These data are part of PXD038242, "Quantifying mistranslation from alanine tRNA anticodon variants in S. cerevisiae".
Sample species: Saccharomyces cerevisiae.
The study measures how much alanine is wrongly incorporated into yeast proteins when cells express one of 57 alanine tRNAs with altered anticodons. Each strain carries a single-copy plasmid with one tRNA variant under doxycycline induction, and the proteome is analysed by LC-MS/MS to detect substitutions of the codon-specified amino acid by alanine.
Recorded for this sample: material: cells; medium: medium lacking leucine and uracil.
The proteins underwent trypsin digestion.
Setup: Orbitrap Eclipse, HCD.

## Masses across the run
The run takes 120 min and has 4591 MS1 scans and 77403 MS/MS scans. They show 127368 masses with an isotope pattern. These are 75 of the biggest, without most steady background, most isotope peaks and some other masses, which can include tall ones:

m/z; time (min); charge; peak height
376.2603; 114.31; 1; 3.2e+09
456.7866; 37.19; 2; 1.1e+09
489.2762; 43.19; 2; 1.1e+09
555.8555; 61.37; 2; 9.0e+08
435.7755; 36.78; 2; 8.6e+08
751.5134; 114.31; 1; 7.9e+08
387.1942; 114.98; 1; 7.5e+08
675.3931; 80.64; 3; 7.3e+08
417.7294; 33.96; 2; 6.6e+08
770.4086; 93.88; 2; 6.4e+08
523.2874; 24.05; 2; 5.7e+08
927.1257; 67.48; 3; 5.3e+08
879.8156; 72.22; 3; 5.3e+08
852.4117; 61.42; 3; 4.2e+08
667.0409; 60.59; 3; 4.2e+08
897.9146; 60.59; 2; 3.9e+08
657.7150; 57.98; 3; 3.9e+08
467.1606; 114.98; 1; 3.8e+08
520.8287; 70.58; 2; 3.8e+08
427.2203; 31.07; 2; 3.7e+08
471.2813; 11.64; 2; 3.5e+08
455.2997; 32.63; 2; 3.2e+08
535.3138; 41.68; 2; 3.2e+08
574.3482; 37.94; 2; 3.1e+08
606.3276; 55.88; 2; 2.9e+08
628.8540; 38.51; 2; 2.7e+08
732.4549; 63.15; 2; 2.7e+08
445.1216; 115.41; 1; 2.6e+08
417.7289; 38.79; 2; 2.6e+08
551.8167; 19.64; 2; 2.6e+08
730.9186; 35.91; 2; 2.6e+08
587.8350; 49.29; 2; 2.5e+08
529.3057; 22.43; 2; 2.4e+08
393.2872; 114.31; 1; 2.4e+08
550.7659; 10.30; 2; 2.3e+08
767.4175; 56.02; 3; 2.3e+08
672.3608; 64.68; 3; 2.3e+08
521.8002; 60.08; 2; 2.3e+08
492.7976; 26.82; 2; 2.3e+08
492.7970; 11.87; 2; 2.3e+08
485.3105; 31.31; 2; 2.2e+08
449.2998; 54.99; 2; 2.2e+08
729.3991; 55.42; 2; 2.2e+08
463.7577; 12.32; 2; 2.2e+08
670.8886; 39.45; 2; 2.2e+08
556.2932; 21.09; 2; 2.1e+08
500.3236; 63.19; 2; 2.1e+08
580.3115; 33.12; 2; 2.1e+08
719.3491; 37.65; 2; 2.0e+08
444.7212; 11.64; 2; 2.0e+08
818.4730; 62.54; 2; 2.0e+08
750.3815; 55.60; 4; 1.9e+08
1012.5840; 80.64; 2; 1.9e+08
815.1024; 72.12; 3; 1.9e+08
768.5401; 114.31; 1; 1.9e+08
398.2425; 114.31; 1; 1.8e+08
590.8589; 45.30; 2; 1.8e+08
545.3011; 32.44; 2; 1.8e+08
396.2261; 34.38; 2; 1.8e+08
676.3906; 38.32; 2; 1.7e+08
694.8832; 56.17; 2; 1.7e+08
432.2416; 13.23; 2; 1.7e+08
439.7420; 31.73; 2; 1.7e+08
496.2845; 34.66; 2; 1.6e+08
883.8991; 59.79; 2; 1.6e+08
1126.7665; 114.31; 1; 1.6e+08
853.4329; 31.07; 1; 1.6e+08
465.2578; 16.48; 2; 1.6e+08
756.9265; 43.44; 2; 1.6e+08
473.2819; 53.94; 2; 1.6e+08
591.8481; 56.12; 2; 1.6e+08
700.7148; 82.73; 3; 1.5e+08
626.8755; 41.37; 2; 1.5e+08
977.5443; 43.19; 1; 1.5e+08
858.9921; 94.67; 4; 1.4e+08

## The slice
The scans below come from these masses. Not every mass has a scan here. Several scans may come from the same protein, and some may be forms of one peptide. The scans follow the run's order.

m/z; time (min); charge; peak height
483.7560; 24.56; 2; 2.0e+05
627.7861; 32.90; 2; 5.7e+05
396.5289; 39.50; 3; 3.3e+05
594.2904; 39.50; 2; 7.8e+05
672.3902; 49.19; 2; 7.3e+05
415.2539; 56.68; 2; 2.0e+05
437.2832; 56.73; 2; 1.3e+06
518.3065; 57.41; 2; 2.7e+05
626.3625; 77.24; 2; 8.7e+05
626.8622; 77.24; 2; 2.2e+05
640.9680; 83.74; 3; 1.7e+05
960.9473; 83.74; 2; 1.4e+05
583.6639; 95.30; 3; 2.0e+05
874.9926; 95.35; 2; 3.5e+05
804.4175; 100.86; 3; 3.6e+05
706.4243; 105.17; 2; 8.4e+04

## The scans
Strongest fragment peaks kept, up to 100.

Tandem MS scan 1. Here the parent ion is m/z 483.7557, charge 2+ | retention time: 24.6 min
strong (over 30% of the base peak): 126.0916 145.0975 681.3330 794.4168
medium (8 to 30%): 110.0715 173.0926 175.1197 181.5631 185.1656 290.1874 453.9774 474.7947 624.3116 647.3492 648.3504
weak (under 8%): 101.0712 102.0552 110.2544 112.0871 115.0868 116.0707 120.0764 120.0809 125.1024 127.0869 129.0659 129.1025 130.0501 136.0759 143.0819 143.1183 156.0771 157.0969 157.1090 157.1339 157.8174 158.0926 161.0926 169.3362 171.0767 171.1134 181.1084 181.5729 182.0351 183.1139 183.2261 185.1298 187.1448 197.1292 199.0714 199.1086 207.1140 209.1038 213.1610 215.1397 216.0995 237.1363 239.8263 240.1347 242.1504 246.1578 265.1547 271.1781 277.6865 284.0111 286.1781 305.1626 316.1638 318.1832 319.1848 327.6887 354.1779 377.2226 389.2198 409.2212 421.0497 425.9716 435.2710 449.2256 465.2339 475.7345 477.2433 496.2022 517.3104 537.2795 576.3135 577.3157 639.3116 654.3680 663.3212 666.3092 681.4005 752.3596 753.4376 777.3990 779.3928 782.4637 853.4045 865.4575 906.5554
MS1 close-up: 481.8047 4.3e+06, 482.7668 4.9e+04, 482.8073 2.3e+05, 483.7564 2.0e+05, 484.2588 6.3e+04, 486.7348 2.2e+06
Ranked matches: {"TIANHEGPK": 0.85}
Fragment matches: 102.0552 = imm. E; 110.0715 = imm. H; 129.1025 = y1-H2O; 187.1448 = a2; 197.1292 = b2-H2O; 215.1397 = b2; 286.1781 = b3; 537.2795 = b5; 663.3212 = y6-H2O; 681.3330 = y6; 752.3596 = y7; 865.4575 = y8

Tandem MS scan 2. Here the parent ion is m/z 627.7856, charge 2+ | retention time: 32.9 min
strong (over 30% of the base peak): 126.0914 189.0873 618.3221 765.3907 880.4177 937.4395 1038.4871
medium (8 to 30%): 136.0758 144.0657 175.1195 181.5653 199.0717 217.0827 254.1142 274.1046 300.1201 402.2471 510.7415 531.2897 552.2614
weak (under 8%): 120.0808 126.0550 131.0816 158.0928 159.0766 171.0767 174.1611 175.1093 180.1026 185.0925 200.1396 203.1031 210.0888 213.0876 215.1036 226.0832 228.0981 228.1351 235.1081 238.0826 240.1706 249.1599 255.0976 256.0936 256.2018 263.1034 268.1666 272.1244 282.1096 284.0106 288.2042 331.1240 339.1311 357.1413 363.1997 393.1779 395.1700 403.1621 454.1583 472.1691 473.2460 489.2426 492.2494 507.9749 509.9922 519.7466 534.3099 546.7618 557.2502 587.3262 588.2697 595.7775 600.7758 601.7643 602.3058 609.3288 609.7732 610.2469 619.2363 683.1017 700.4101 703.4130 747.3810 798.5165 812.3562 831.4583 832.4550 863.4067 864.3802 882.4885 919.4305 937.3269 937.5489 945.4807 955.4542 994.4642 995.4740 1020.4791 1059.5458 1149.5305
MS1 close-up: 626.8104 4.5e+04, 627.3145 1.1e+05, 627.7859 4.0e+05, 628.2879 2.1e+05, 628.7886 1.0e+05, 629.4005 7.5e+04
Ranked matches: {"DTTGDFSENIR": 0.99}
Fragment matches: 120.0808 = imm. F; 131.0816 = int(TG-CO); 158.0928 = y1-NH3; 159.0766 = int(TG); 175.1093 = int(TT-CO); 175.1195 = y1; 185.0925 = int(TT-H2O); 189.0873 = a2; 199.0717 = b2-H2O; 200.1396 = int(NI-CO); 203.1031 = int(TT); 217.0827 = b2; 228.1351 = int(NI); 235.1081 = int(FS); 256.0936 = int(TGD-H2O); 263.1034 = int(DF); 274.1046 = int(TGD); 288.2042 = y2; 300.1201 = b3-H2O; 331.1240 = int(SEN); 357.1413 = b4-H2O; 402.2471 = y3; 472.1691 = b5-H2O; 510.7415 = y9-H2O^2; 519.7466 = y9^2; 531.2897 = y4; 618.3221 = y5; 619.2363 = b6-H2O; 747.3810 = y6-H2O; 765.3907 = y6; 880.4177 = y7; 919.4305 = y8-H2O; 937.4395 = y8; 1020.4791 = y9-H2O; 1038.4871 = y9

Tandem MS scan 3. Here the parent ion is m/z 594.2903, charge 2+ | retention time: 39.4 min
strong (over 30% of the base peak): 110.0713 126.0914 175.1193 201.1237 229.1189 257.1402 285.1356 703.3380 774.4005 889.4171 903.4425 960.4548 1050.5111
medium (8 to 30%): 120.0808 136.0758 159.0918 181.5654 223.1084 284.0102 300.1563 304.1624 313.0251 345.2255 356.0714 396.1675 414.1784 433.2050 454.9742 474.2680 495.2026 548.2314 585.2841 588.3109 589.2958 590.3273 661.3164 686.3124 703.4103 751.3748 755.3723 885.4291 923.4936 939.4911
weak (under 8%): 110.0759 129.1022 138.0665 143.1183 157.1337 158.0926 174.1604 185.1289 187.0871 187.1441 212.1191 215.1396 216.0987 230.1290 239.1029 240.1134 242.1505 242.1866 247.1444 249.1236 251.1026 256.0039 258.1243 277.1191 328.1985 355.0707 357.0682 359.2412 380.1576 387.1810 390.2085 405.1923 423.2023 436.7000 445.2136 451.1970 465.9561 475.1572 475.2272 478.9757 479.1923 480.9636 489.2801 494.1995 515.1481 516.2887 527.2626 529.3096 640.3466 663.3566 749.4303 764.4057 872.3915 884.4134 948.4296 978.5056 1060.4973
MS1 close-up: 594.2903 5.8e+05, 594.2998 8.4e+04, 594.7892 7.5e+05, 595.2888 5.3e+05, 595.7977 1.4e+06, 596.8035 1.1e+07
Ranked matches: {"HFEILDEER": 0.99}
Fragment matches: 110.0713 = imm. H; 120.0808 = imm. F; 158.0926 = y1-NH3; 175.1193 = y1; 201.1237 = int(LD-CO); 229.1189 = int(LD); 249.1236 = int(FE-CO); 257.1402 = a2; 277.1191 = int(FE); 285.1356 = b2; 304.1624 = y2; 396.1675 = b3-H2O; 414.1784 = b3; 433.2050 = y3; 527.2626 = b4; 548.2314 = y4; 585.2841 = prec-H2O^2; 640.3466 = b5; 661.3164 = y5; 755.3723 = b6; 774.4005 = y6; 884.4134 = b7; 885.4291 = y7-H2O; 903.4425 = y7; 1050.5111 = y8

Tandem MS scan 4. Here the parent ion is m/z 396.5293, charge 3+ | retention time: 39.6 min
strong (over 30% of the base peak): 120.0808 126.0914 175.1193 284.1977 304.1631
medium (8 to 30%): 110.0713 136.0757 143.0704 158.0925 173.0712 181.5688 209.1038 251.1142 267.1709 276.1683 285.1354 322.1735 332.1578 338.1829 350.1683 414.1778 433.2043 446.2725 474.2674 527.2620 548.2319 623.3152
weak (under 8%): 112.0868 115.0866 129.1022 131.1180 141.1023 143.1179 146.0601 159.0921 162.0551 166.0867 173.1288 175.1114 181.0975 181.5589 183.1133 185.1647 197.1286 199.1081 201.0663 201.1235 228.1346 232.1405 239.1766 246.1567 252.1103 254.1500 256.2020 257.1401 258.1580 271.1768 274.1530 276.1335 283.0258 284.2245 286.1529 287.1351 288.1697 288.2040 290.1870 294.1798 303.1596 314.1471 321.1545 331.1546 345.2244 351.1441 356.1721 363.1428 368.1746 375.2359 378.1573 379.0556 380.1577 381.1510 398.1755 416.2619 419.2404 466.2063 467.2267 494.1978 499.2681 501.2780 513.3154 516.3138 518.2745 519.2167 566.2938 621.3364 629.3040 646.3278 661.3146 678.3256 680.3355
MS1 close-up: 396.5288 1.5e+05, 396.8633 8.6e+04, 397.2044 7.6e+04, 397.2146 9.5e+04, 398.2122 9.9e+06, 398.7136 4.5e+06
Same neutral mass as scan 3, at another charge and at about the same time. Recurring here: that scan's b2, b3, b4, y1, y2, y3, y4 and y5.
Ranked matches: {"HFEILDEER": 0.99}
Fragment matches: 110.0713 = imm. H; 112.0868 = imm. R-NH3; 120.0808 = imm. F; 143.0704 = b2^2; 158.0925 = y1-NH3; 175.1193 = y1; 257.1401 = a2; 285.1354 = b2; 286.1529 = y2-H2O; 287.1351 = y2-NH3; 304.1631 = y2; 414.1778 = b3; 433.2043 = y3; 499.2681 = a4; 527.2620 = b4; 548.2319 = y4; 661.3146 = y5

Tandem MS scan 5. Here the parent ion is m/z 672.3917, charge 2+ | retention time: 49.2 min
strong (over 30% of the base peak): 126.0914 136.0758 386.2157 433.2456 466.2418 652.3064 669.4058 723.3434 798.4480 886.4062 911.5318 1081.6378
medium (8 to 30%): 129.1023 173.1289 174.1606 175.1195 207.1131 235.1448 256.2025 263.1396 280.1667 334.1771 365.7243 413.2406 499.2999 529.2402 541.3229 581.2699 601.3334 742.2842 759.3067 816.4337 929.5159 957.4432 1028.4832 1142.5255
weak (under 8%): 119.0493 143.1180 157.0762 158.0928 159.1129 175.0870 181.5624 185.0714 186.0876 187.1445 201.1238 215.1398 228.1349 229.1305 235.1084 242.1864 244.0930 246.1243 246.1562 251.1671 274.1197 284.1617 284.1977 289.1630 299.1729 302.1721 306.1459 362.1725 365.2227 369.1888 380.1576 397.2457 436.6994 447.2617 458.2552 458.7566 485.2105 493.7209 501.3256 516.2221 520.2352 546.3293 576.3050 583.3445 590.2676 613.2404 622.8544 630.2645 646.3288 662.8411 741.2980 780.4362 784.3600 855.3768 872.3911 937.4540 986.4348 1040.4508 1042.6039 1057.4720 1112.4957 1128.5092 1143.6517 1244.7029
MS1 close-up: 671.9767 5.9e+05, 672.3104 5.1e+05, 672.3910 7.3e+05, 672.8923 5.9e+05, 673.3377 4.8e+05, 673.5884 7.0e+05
Ranked matches: {"VYK(ac)LEK(ac)LPNR": 0.90}
Fragment matches: 126.0914 = imm. K(ac)-NH3; 136.0758 = imm. Y; 143.1180 = imm. K(ac); 158.0928 = y1-NH3; 175.1195 = y1; 235.1448 = a2; 256.2025 = int(K(ac)L-CO); 263.1396 = b2; 284.1977 = int(K(ac)L); 289.1630 = y2; 334.1771 = int(YK(ac)); 369.1888 = y3-NH3; 386.2157 = y3; 413.2406 = int(K(ac)LE); 433.2456 = b3; 447.2617 = y7-H2O^2; 499.2999 = y4; 541.3229 = y8^2; 546.3293 = b4; 576.3050 = int(YK(ac)LE); 583.3445 = int(K(ac)LEK(ac)); 622.8544 = y9^2; 669.4058 = y5; 780.4362 = y6-H2O; 798.4480 = y6; 911.5318 = y7; 1081.6378 = y8; 1244.7029 = y9

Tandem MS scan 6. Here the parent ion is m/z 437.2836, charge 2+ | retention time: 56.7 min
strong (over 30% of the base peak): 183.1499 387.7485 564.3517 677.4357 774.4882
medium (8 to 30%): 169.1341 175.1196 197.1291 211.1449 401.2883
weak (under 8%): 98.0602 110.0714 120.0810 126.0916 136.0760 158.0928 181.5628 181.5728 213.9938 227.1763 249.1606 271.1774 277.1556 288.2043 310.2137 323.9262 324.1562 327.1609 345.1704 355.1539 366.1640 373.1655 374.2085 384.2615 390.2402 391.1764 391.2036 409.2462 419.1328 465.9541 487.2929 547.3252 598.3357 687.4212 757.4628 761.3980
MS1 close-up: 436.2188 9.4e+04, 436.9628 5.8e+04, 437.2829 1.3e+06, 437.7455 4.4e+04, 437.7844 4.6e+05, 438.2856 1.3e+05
Ranked matches: {"VPLYLIR": 0.99}
Fragment matches: 136.0760 = imm. Y; 158.0928 = y1-NH3; 169.1341 = a2; 175.1196 = y1; 183.1499 = int(PL-CO); 197.1291 = b2; 211.1449 = int(PL); 227.1763 = int(LI); 249.1606 = int(LY-CO); 271.1774 = y2-NH3; 277.1556 = int(LY); 288.2043 = y2; 310.2137 = b3; 374.2085 = int(PLY); 384.2615 = y3-NH3; 387.7485 = y6^2; 390.2402 = int(LYL); 401.2883 = y3; 487.2929 = int(PLYL); 547.3252 = y4-NH3; 564.3517 = y4; 677.4357 = y5; 757.4628 = y6-NH3; 774.4882 = y6

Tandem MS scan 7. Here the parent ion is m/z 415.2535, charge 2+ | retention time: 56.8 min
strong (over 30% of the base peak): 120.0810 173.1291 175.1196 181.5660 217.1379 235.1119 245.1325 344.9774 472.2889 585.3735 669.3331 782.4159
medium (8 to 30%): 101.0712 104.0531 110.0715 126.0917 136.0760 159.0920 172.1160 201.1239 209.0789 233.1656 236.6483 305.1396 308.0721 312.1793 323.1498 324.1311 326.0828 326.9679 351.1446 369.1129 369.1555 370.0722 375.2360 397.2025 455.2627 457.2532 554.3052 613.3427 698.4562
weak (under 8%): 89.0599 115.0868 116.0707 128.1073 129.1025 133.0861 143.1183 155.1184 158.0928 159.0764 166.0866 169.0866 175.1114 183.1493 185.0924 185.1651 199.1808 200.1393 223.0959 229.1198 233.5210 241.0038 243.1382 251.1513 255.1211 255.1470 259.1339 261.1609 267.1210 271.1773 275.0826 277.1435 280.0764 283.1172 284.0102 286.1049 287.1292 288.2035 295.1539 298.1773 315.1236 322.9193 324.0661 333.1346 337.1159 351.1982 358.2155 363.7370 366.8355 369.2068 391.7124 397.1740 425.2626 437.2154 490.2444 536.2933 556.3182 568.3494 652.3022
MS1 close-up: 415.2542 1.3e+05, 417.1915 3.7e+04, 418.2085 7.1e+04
Ranked matches: {"MLLPSLR": 0.99}
Fragment matches: 104.0531 = imm. M; 158.0928 = y1-NH3; 175.1196 = y1; 217.1379 = a2; 236.6483 = y4^2; 245.1325 = b2; 271.1773 = y2-NH3; 288.2035 = y2; 298.1773 = int(LPS); 358.2155 = b3; 375.2360 = y3; 472.2889 = y4; 568.3494 = y5-NH3; 585.3735 = y5; 698.4562 = y6

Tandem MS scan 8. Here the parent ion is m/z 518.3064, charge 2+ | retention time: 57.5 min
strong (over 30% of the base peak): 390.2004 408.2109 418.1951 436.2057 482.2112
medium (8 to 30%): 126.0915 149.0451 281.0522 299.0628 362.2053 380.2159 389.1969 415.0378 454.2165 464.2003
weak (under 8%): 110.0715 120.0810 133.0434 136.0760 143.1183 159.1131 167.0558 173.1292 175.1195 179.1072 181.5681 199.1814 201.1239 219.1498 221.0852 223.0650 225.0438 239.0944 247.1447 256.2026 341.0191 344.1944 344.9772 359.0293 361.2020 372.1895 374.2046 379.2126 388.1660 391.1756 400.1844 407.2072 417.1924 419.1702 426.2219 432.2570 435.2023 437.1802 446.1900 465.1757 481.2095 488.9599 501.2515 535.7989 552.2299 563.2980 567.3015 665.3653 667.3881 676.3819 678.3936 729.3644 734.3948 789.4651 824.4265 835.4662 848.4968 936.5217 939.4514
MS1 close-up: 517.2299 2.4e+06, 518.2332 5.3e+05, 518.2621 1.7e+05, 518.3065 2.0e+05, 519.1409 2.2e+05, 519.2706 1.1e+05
Ranked matches: {"VFIIMSK(ac)R": 0.90}
Fragment matches: 120.0810 = imm. F; 126.0915 = imm. K(ac)-NH3; 143.1183 = imm. K(ac); 175.1195 = y1; 219.1498 = a2; 247.1447 = b2; 432.2570 = y3; 563.2980 = y4; 676.3819 = y5; 789.4651 = y6

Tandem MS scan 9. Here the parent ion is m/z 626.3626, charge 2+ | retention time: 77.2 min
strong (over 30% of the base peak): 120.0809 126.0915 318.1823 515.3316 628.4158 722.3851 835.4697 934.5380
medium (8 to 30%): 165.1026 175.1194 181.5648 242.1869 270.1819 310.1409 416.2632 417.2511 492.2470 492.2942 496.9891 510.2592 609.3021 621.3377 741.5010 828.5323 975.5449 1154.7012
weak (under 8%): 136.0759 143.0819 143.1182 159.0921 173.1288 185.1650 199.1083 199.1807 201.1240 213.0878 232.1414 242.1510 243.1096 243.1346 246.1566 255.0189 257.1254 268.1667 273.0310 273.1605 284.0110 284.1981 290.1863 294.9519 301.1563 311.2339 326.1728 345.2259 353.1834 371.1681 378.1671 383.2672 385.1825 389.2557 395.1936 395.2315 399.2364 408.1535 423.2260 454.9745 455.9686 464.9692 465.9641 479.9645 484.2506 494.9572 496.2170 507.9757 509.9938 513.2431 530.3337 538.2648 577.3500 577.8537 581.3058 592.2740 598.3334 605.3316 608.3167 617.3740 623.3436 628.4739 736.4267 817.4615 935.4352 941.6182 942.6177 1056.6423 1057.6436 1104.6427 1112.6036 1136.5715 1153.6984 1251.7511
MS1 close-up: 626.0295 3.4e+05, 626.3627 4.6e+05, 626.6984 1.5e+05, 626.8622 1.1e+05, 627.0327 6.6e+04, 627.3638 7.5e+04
Ranked matches: {"FK(ac)VITEFLGR": 0.99}
Fragment matches: 120.0809 = imm. F; 126.0915 = imm. K(ac)-NH3; 143.1182 = imm. K(ac); 175.1194 = y1; 232.1414 = y2; 242.1869 = int(K(ac)V-CO); 270.1819 = int(K(ac)V); 290.1863 = a2; 301.1563 = b2-NH3; 318.1823 = b2; 345.2259 = y3; 353.1834 = y6-NH3^2; 378.1671 = int(TEF); 383.2672 = int(K(ac)VI); 389.2557 = a3; 399.2364 = b3-H2O; 417.2511 = b3; 492.2942 = y4; 530.3337 = b4; 621.3377 = y5; 722.3851 = y6; 817.4615 = y7-H2O; 835.4697 = y7; 934.5380 = y8; 1104.6427 = y9

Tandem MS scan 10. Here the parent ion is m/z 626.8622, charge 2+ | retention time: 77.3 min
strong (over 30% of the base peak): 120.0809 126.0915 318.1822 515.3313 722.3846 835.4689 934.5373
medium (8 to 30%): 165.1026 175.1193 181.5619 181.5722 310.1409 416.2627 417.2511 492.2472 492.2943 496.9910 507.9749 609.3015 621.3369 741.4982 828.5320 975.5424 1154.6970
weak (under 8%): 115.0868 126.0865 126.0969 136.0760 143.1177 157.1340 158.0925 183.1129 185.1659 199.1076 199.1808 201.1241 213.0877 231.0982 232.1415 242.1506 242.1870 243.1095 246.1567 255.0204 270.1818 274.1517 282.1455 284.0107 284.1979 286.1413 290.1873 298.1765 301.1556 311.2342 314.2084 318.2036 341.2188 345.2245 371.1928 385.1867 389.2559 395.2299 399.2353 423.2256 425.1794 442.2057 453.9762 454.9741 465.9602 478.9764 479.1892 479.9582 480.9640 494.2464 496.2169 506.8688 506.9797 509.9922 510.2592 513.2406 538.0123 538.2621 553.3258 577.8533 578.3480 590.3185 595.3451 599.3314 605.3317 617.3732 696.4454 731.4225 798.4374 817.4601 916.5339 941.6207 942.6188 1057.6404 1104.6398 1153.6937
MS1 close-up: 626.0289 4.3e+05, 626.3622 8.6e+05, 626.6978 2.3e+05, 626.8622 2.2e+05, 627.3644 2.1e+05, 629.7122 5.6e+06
Ranked matches: {"FK(ac)VITEFLGR picked at isotope +1": 0.99}
Fragment matches: 120.0809 = imm. F; 126.0915 = imm. K(ac)-NH3; 143.1177 = imm. K(ac); 158.0925 = y1-NH3; 175.1193 = y1; 213.0877 = int(TE-H2O); 231.0982 = int(TE); 232.1415 = y2; 242.1870 = int(K(ac)V-CO); 270.1818 = int(K(ac)V); 290.1873 = a2; 301.1556 = b2-NH3; 314.2084 = int(VIT); 318.1822 = b2; 345.2245 = y3; 389.2559 = a3; 399.2353 = b3-H2O; 417.2511 = b3; 492.2943 = y4; 621.3369 = y5; 722.3846 = y6; 817.4601 = y7-H2O; 835.4689 = y7; 916.5339 = y8-H2O; 934.5373 = y8; 1104.6398 = y9

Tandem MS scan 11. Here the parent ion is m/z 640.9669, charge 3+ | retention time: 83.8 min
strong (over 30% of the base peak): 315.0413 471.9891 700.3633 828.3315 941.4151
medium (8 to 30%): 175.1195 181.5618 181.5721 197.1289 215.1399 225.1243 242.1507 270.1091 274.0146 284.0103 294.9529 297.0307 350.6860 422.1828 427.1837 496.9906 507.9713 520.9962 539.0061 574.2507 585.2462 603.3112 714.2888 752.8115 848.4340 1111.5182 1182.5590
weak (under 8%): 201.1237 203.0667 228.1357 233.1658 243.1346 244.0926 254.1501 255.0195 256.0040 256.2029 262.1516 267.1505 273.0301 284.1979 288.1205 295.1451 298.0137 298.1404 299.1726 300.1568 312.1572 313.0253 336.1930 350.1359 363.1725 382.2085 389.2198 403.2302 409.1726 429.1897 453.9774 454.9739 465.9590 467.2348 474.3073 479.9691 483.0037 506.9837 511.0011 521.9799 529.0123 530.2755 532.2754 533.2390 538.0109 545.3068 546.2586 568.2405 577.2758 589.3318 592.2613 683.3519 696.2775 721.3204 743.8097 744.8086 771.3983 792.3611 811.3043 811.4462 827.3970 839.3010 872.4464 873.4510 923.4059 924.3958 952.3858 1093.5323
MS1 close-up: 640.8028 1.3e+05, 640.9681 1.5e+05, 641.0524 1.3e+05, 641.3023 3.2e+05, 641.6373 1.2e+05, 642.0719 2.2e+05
Ranked matches: {"ELSDFFAK(ac)INEYC(cam)SR": 0.99}
Fragment matches: 175.1195 = y1; 215.1399 = a2; 225.1243 = b2-H2O; 243.1346 = b2; 262.1516 = y2; 312.1572 = b3-H2O; 350.1359 = int(SDF); 389.2198 = int(FAK(ac)); 422.1828 = y3; 427.1837 = b4-H2O; 574.2507 = b5-H2O; 585.2462 = y4; 592.2613 = b5; 696.2775 = y5-H2O; 714.2888 = y5; 721.3204 = b6-H2O; 792.3611 = b7-H2O; 811.3043 = y6-NH3; 828.3315 = y6; 923.4059 = y7-H2O; 924.3958 = y7-NH3; 941.4151 = y7; 1111.5182 = y8; 1182.5590 = y9

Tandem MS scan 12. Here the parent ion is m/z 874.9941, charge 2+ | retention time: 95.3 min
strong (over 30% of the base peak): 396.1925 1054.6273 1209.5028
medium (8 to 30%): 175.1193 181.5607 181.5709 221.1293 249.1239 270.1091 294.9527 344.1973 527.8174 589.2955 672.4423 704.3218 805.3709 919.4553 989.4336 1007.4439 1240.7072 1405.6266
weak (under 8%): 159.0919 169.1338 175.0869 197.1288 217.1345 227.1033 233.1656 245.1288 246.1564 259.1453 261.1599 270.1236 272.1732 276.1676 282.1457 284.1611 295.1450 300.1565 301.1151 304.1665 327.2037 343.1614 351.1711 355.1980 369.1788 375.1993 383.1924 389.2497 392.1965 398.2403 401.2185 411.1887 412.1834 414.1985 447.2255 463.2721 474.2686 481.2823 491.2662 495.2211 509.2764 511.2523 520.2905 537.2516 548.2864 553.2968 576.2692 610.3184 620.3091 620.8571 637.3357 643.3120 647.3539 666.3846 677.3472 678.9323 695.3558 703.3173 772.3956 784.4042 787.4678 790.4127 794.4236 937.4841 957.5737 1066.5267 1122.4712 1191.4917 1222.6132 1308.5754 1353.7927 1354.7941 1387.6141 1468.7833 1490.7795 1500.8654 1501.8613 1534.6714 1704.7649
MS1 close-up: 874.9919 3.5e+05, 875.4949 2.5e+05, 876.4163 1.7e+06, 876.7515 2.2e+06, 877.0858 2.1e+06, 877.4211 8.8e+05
Ranked matches: {"TFFLWPK(ac)DK(ac)LLTR": 0.90}
Fragment matches: 159.0919 = imm. W; 175.1193 = y1; 221.1293 = a2; 233.1656 = int(FL-CO); 249.1239 = b2; 261.1599 = int(FL); 276.1676 = y2; 295.1450 = int(FF); 383.1924 = int(PK(ac)D); 389.2497 = y3; 396.1925 = b3; 481.2823 = a4; 491.2662 = b4-H2O; 509.2764 = b4; 527.8174 = y8^2; 553.2968 = int(PK(ac)DK(ac)); 620.8571 = y9^2; 666.3846 = int(PK(ac)DK(ac)L); 672.4423 = y5; 677.3472 = b5-H2O; 695.3558 = b5; 787.4678 = y6; 957.5737 = y7; 1054.6273 = y8; 1240.7072 = y9; 1353.7927 = y10; 1354.7941 = y10 M+1; 1500.8654 = y11; 1501.8613 = y11 M+1

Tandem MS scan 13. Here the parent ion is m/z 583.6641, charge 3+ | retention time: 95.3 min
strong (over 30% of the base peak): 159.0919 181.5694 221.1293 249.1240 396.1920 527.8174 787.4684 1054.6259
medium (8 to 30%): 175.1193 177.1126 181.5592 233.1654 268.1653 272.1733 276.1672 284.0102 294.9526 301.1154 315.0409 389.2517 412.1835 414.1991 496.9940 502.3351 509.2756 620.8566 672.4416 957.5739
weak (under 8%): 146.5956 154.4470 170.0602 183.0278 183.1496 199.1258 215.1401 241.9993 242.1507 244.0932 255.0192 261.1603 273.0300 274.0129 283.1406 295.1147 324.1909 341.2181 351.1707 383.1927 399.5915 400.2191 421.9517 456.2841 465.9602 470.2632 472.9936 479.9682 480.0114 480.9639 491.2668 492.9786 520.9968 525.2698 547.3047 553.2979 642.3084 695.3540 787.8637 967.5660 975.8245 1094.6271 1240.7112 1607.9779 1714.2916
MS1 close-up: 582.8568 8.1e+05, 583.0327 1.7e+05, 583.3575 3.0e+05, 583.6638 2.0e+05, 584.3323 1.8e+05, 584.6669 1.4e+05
The same neutral mass as scan 12, in a different charge state and at about the same time. Recurring here: scan 12's y3, y5, y6, y7, y8, y8^2, y9 and y9^2.
Ranked matches: {"TFFLWPK(ac)DK(ac)LLTR": 0.90}
Fragment matches: 159.0919 = imm. W; 175.1193 = y1; 215.1401 = int(LT); 221.1293 = a2; 233.1654 = int(FL-CO); 249.1240 = b2; 261.1603 = int(FL); 268.1653 = int(PK(ac)); 276.1672 = y2; 383.1927 = int(PK(ac)D); 389.2517 = y3; 396.1920 = b3; 491.2668 = b4-H2O; 502.3351 = y4; 509.2756 = b4; 527.8174 = y8^2; 553.2979 = int(PK(ac)DK(ac)); 620.8566 = y9^2; 672.4416 = y5; 695.3540 = b5; 787.4684 = y6; 957.5739 = y7; 1054.6259 = y8; 1240.7112 = y9

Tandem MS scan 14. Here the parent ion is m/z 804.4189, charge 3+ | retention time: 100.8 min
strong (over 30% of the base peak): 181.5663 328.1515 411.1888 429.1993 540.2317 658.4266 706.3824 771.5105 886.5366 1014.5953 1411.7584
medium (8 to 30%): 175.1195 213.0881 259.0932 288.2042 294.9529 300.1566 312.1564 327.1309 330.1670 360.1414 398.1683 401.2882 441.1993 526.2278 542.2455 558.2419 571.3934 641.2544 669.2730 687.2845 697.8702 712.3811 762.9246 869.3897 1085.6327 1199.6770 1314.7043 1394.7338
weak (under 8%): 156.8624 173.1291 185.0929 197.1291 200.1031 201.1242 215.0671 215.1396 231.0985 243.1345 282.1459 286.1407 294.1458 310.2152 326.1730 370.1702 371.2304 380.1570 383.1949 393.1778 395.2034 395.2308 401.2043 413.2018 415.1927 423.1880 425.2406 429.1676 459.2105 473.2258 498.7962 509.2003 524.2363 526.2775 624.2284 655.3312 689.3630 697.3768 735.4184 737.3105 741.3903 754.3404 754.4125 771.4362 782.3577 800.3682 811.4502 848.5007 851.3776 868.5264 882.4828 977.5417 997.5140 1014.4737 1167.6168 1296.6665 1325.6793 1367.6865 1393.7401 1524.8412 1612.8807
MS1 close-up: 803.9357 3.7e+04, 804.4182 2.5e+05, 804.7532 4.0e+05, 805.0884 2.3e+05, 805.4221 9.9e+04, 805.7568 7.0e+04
Ranked matches: {"(ac)-GDLTEELSIPDNAQDLSK(ac)LLR": 0.99}
Fragment matches: 173.1291 = int(LS-CO); 175.1195 = y1; 185.0929 = int(PD-CO); 197.1291 = int(LT-H2O); 200.1031 = int(AQ); 201.1242 = int(LS); 213.0881 = int(PD); 215.0671 = b2; 215.1396 = int(LT); 231.0985 = int(TE); 243.1345 = int(EL); 259.0932 = int(EE); 288.2042 = y2; 300.1566 = a3; 312.1564 = int(DLT-H2O); 326.1730 = int(IPD); 327.1309 = int(PDN); 328.1515 = b3; 330.1670 = int(DLT); 360.1414 = int(TEE); 371.2304 = int(LSK(ac)); 398.1683 = int(PDNA); 401.2043 = a4; 401.2882 = y3; 411.1888 = b4-H2O; 413.2018 = int(SIPD); 429.1993 = b4; 459.2105 = int(DLTE); 473.2258 = int(LTEE); 498.7962 = y8-H2O^2; 526.2278 = int(PDNAQ); 540.2317 = b5-H2O; 558.2419 = b5; 571.3934 = y4; 641.2544 = int(PDNAQD); 658.4266 = y5; 669.2730 = b6-H2O; 687.2845 = b6; 697.3768 = y12-H2O^2; 697.8702 = y12-NH3^2; 706.3824 = y12^2; 754.4125 = y13-NH3^2; 762.9246 = y13^2; 771.5105 = y6; 782.3577 = b7-H2O; 800.3682 = b7; 868.5264 = y7-H2O; 869.3897 = b8-H2O; 886.5366 = y7; 1014.5953 = y8; 1085.6327 = y9; 1199.6770 = y10; 1314.7043 = y11; 1393.7401 = y12-H2O; 1394.7338 = y12-NH3; 1411.7584 = y12; 1524.8412 = y13

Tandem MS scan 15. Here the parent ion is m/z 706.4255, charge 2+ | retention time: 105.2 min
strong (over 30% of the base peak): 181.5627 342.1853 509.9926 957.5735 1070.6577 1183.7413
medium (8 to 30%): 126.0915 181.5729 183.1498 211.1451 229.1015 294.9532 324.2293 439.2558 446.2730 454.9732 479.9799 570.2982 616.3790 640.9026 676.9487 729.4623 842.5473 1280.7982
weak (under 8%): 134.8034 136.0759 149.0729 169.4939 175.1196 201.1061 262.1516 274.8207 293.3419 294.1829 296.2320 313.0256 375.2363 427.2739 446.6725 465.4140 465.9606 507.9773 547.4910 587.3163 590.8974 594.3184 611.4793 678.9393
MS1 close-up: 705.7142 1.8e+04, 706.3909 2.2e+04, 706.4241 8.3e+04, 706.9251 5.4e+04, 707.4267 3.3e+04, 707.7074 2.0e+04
Ranked matches: {"MPLLDIIK(ac)ALSR": 0.99}
Fragment matches: 126.0915 = imm. K(ac)-NH3; 175.1196 = y1; 183.1498 = int(PL-CO); 201.1061 = a2; 211.1451 = int(PL); 229.1015 = b2; 262.1516 = y2; 324.2293 = int(PLL); 342.1853 = b3; 375.2363 = y3; 439.2558 = int(PLLD); 446.2730 = y4; 570.2982 = b5; 616.3790 = y5; 640.9026 = y11^2; 729.4623 = y6; 842.5473 = y7; 957.5735 = y8; 1070.6577 = y9; 1183.7413 = y10; 1280.7982 = y11

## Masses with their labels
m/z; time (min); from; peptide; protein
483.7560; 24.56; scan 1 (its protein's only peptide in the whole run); TIANHEGPK; MDM12 (rests on one peptide)
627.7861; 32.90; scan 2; DTTGDFSENIR; PEP5
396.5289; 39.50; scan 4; HFEILDEER; URB2
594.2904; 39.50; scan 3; HFEILDEER; URB2
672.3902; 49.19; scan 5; VYK(ac)LEK(ac)LPNR; PEP5
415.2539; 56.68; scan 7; MLLPSLR; URB2
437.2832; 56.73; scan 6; VPLYLIR; URB2
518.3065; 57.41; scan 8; VFIIMSK(ac)R; URB2
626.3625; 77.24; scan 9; FK(ac)VITEFLGR; PEP5
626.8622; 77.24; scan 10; FK(ac)VITEFLGR picked at isotope +1; PEP5
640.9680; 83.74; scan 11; ELSDFFAK(ac)INEYC(cam)SR; URB2
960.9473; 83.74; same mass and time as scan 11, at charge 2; ELSDFFAK(ac)INEYC(cam)SR; URB2
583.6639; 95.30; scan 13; TFFLWPK(ac)DK(ac)LLTR; URB2
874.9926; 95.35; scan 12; TFFLWPK(ac)DK(ac)LLTR; URB2
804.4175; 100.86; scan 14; (ac)-GDLTEELSIPDNAQDLSK(ac)LLR; URB2
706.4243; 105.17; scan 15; MPLLDIIK(ac)ALSR; PEP5

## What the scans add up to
- Scans 2, 5, 9, 10 and 15: 4 peptides of E3 ubiquitin-protein ligase PEP5 (PEP5, P12868). These scans cover residues 103-112, 607-617, 853-864 and 1010-1019 of its 1029 residues.
- Scans 3, 4, 6, 7, 8, 11, 12, 13 and 14: 7 peptides of Nucleolar pre-ribosomal-associated protein 2 (URB2, P47108). These scans cover residues 2-22, 107-119, 194-200, 375-389, 438-444, 547-555 and 923-930 of its 1174 residues.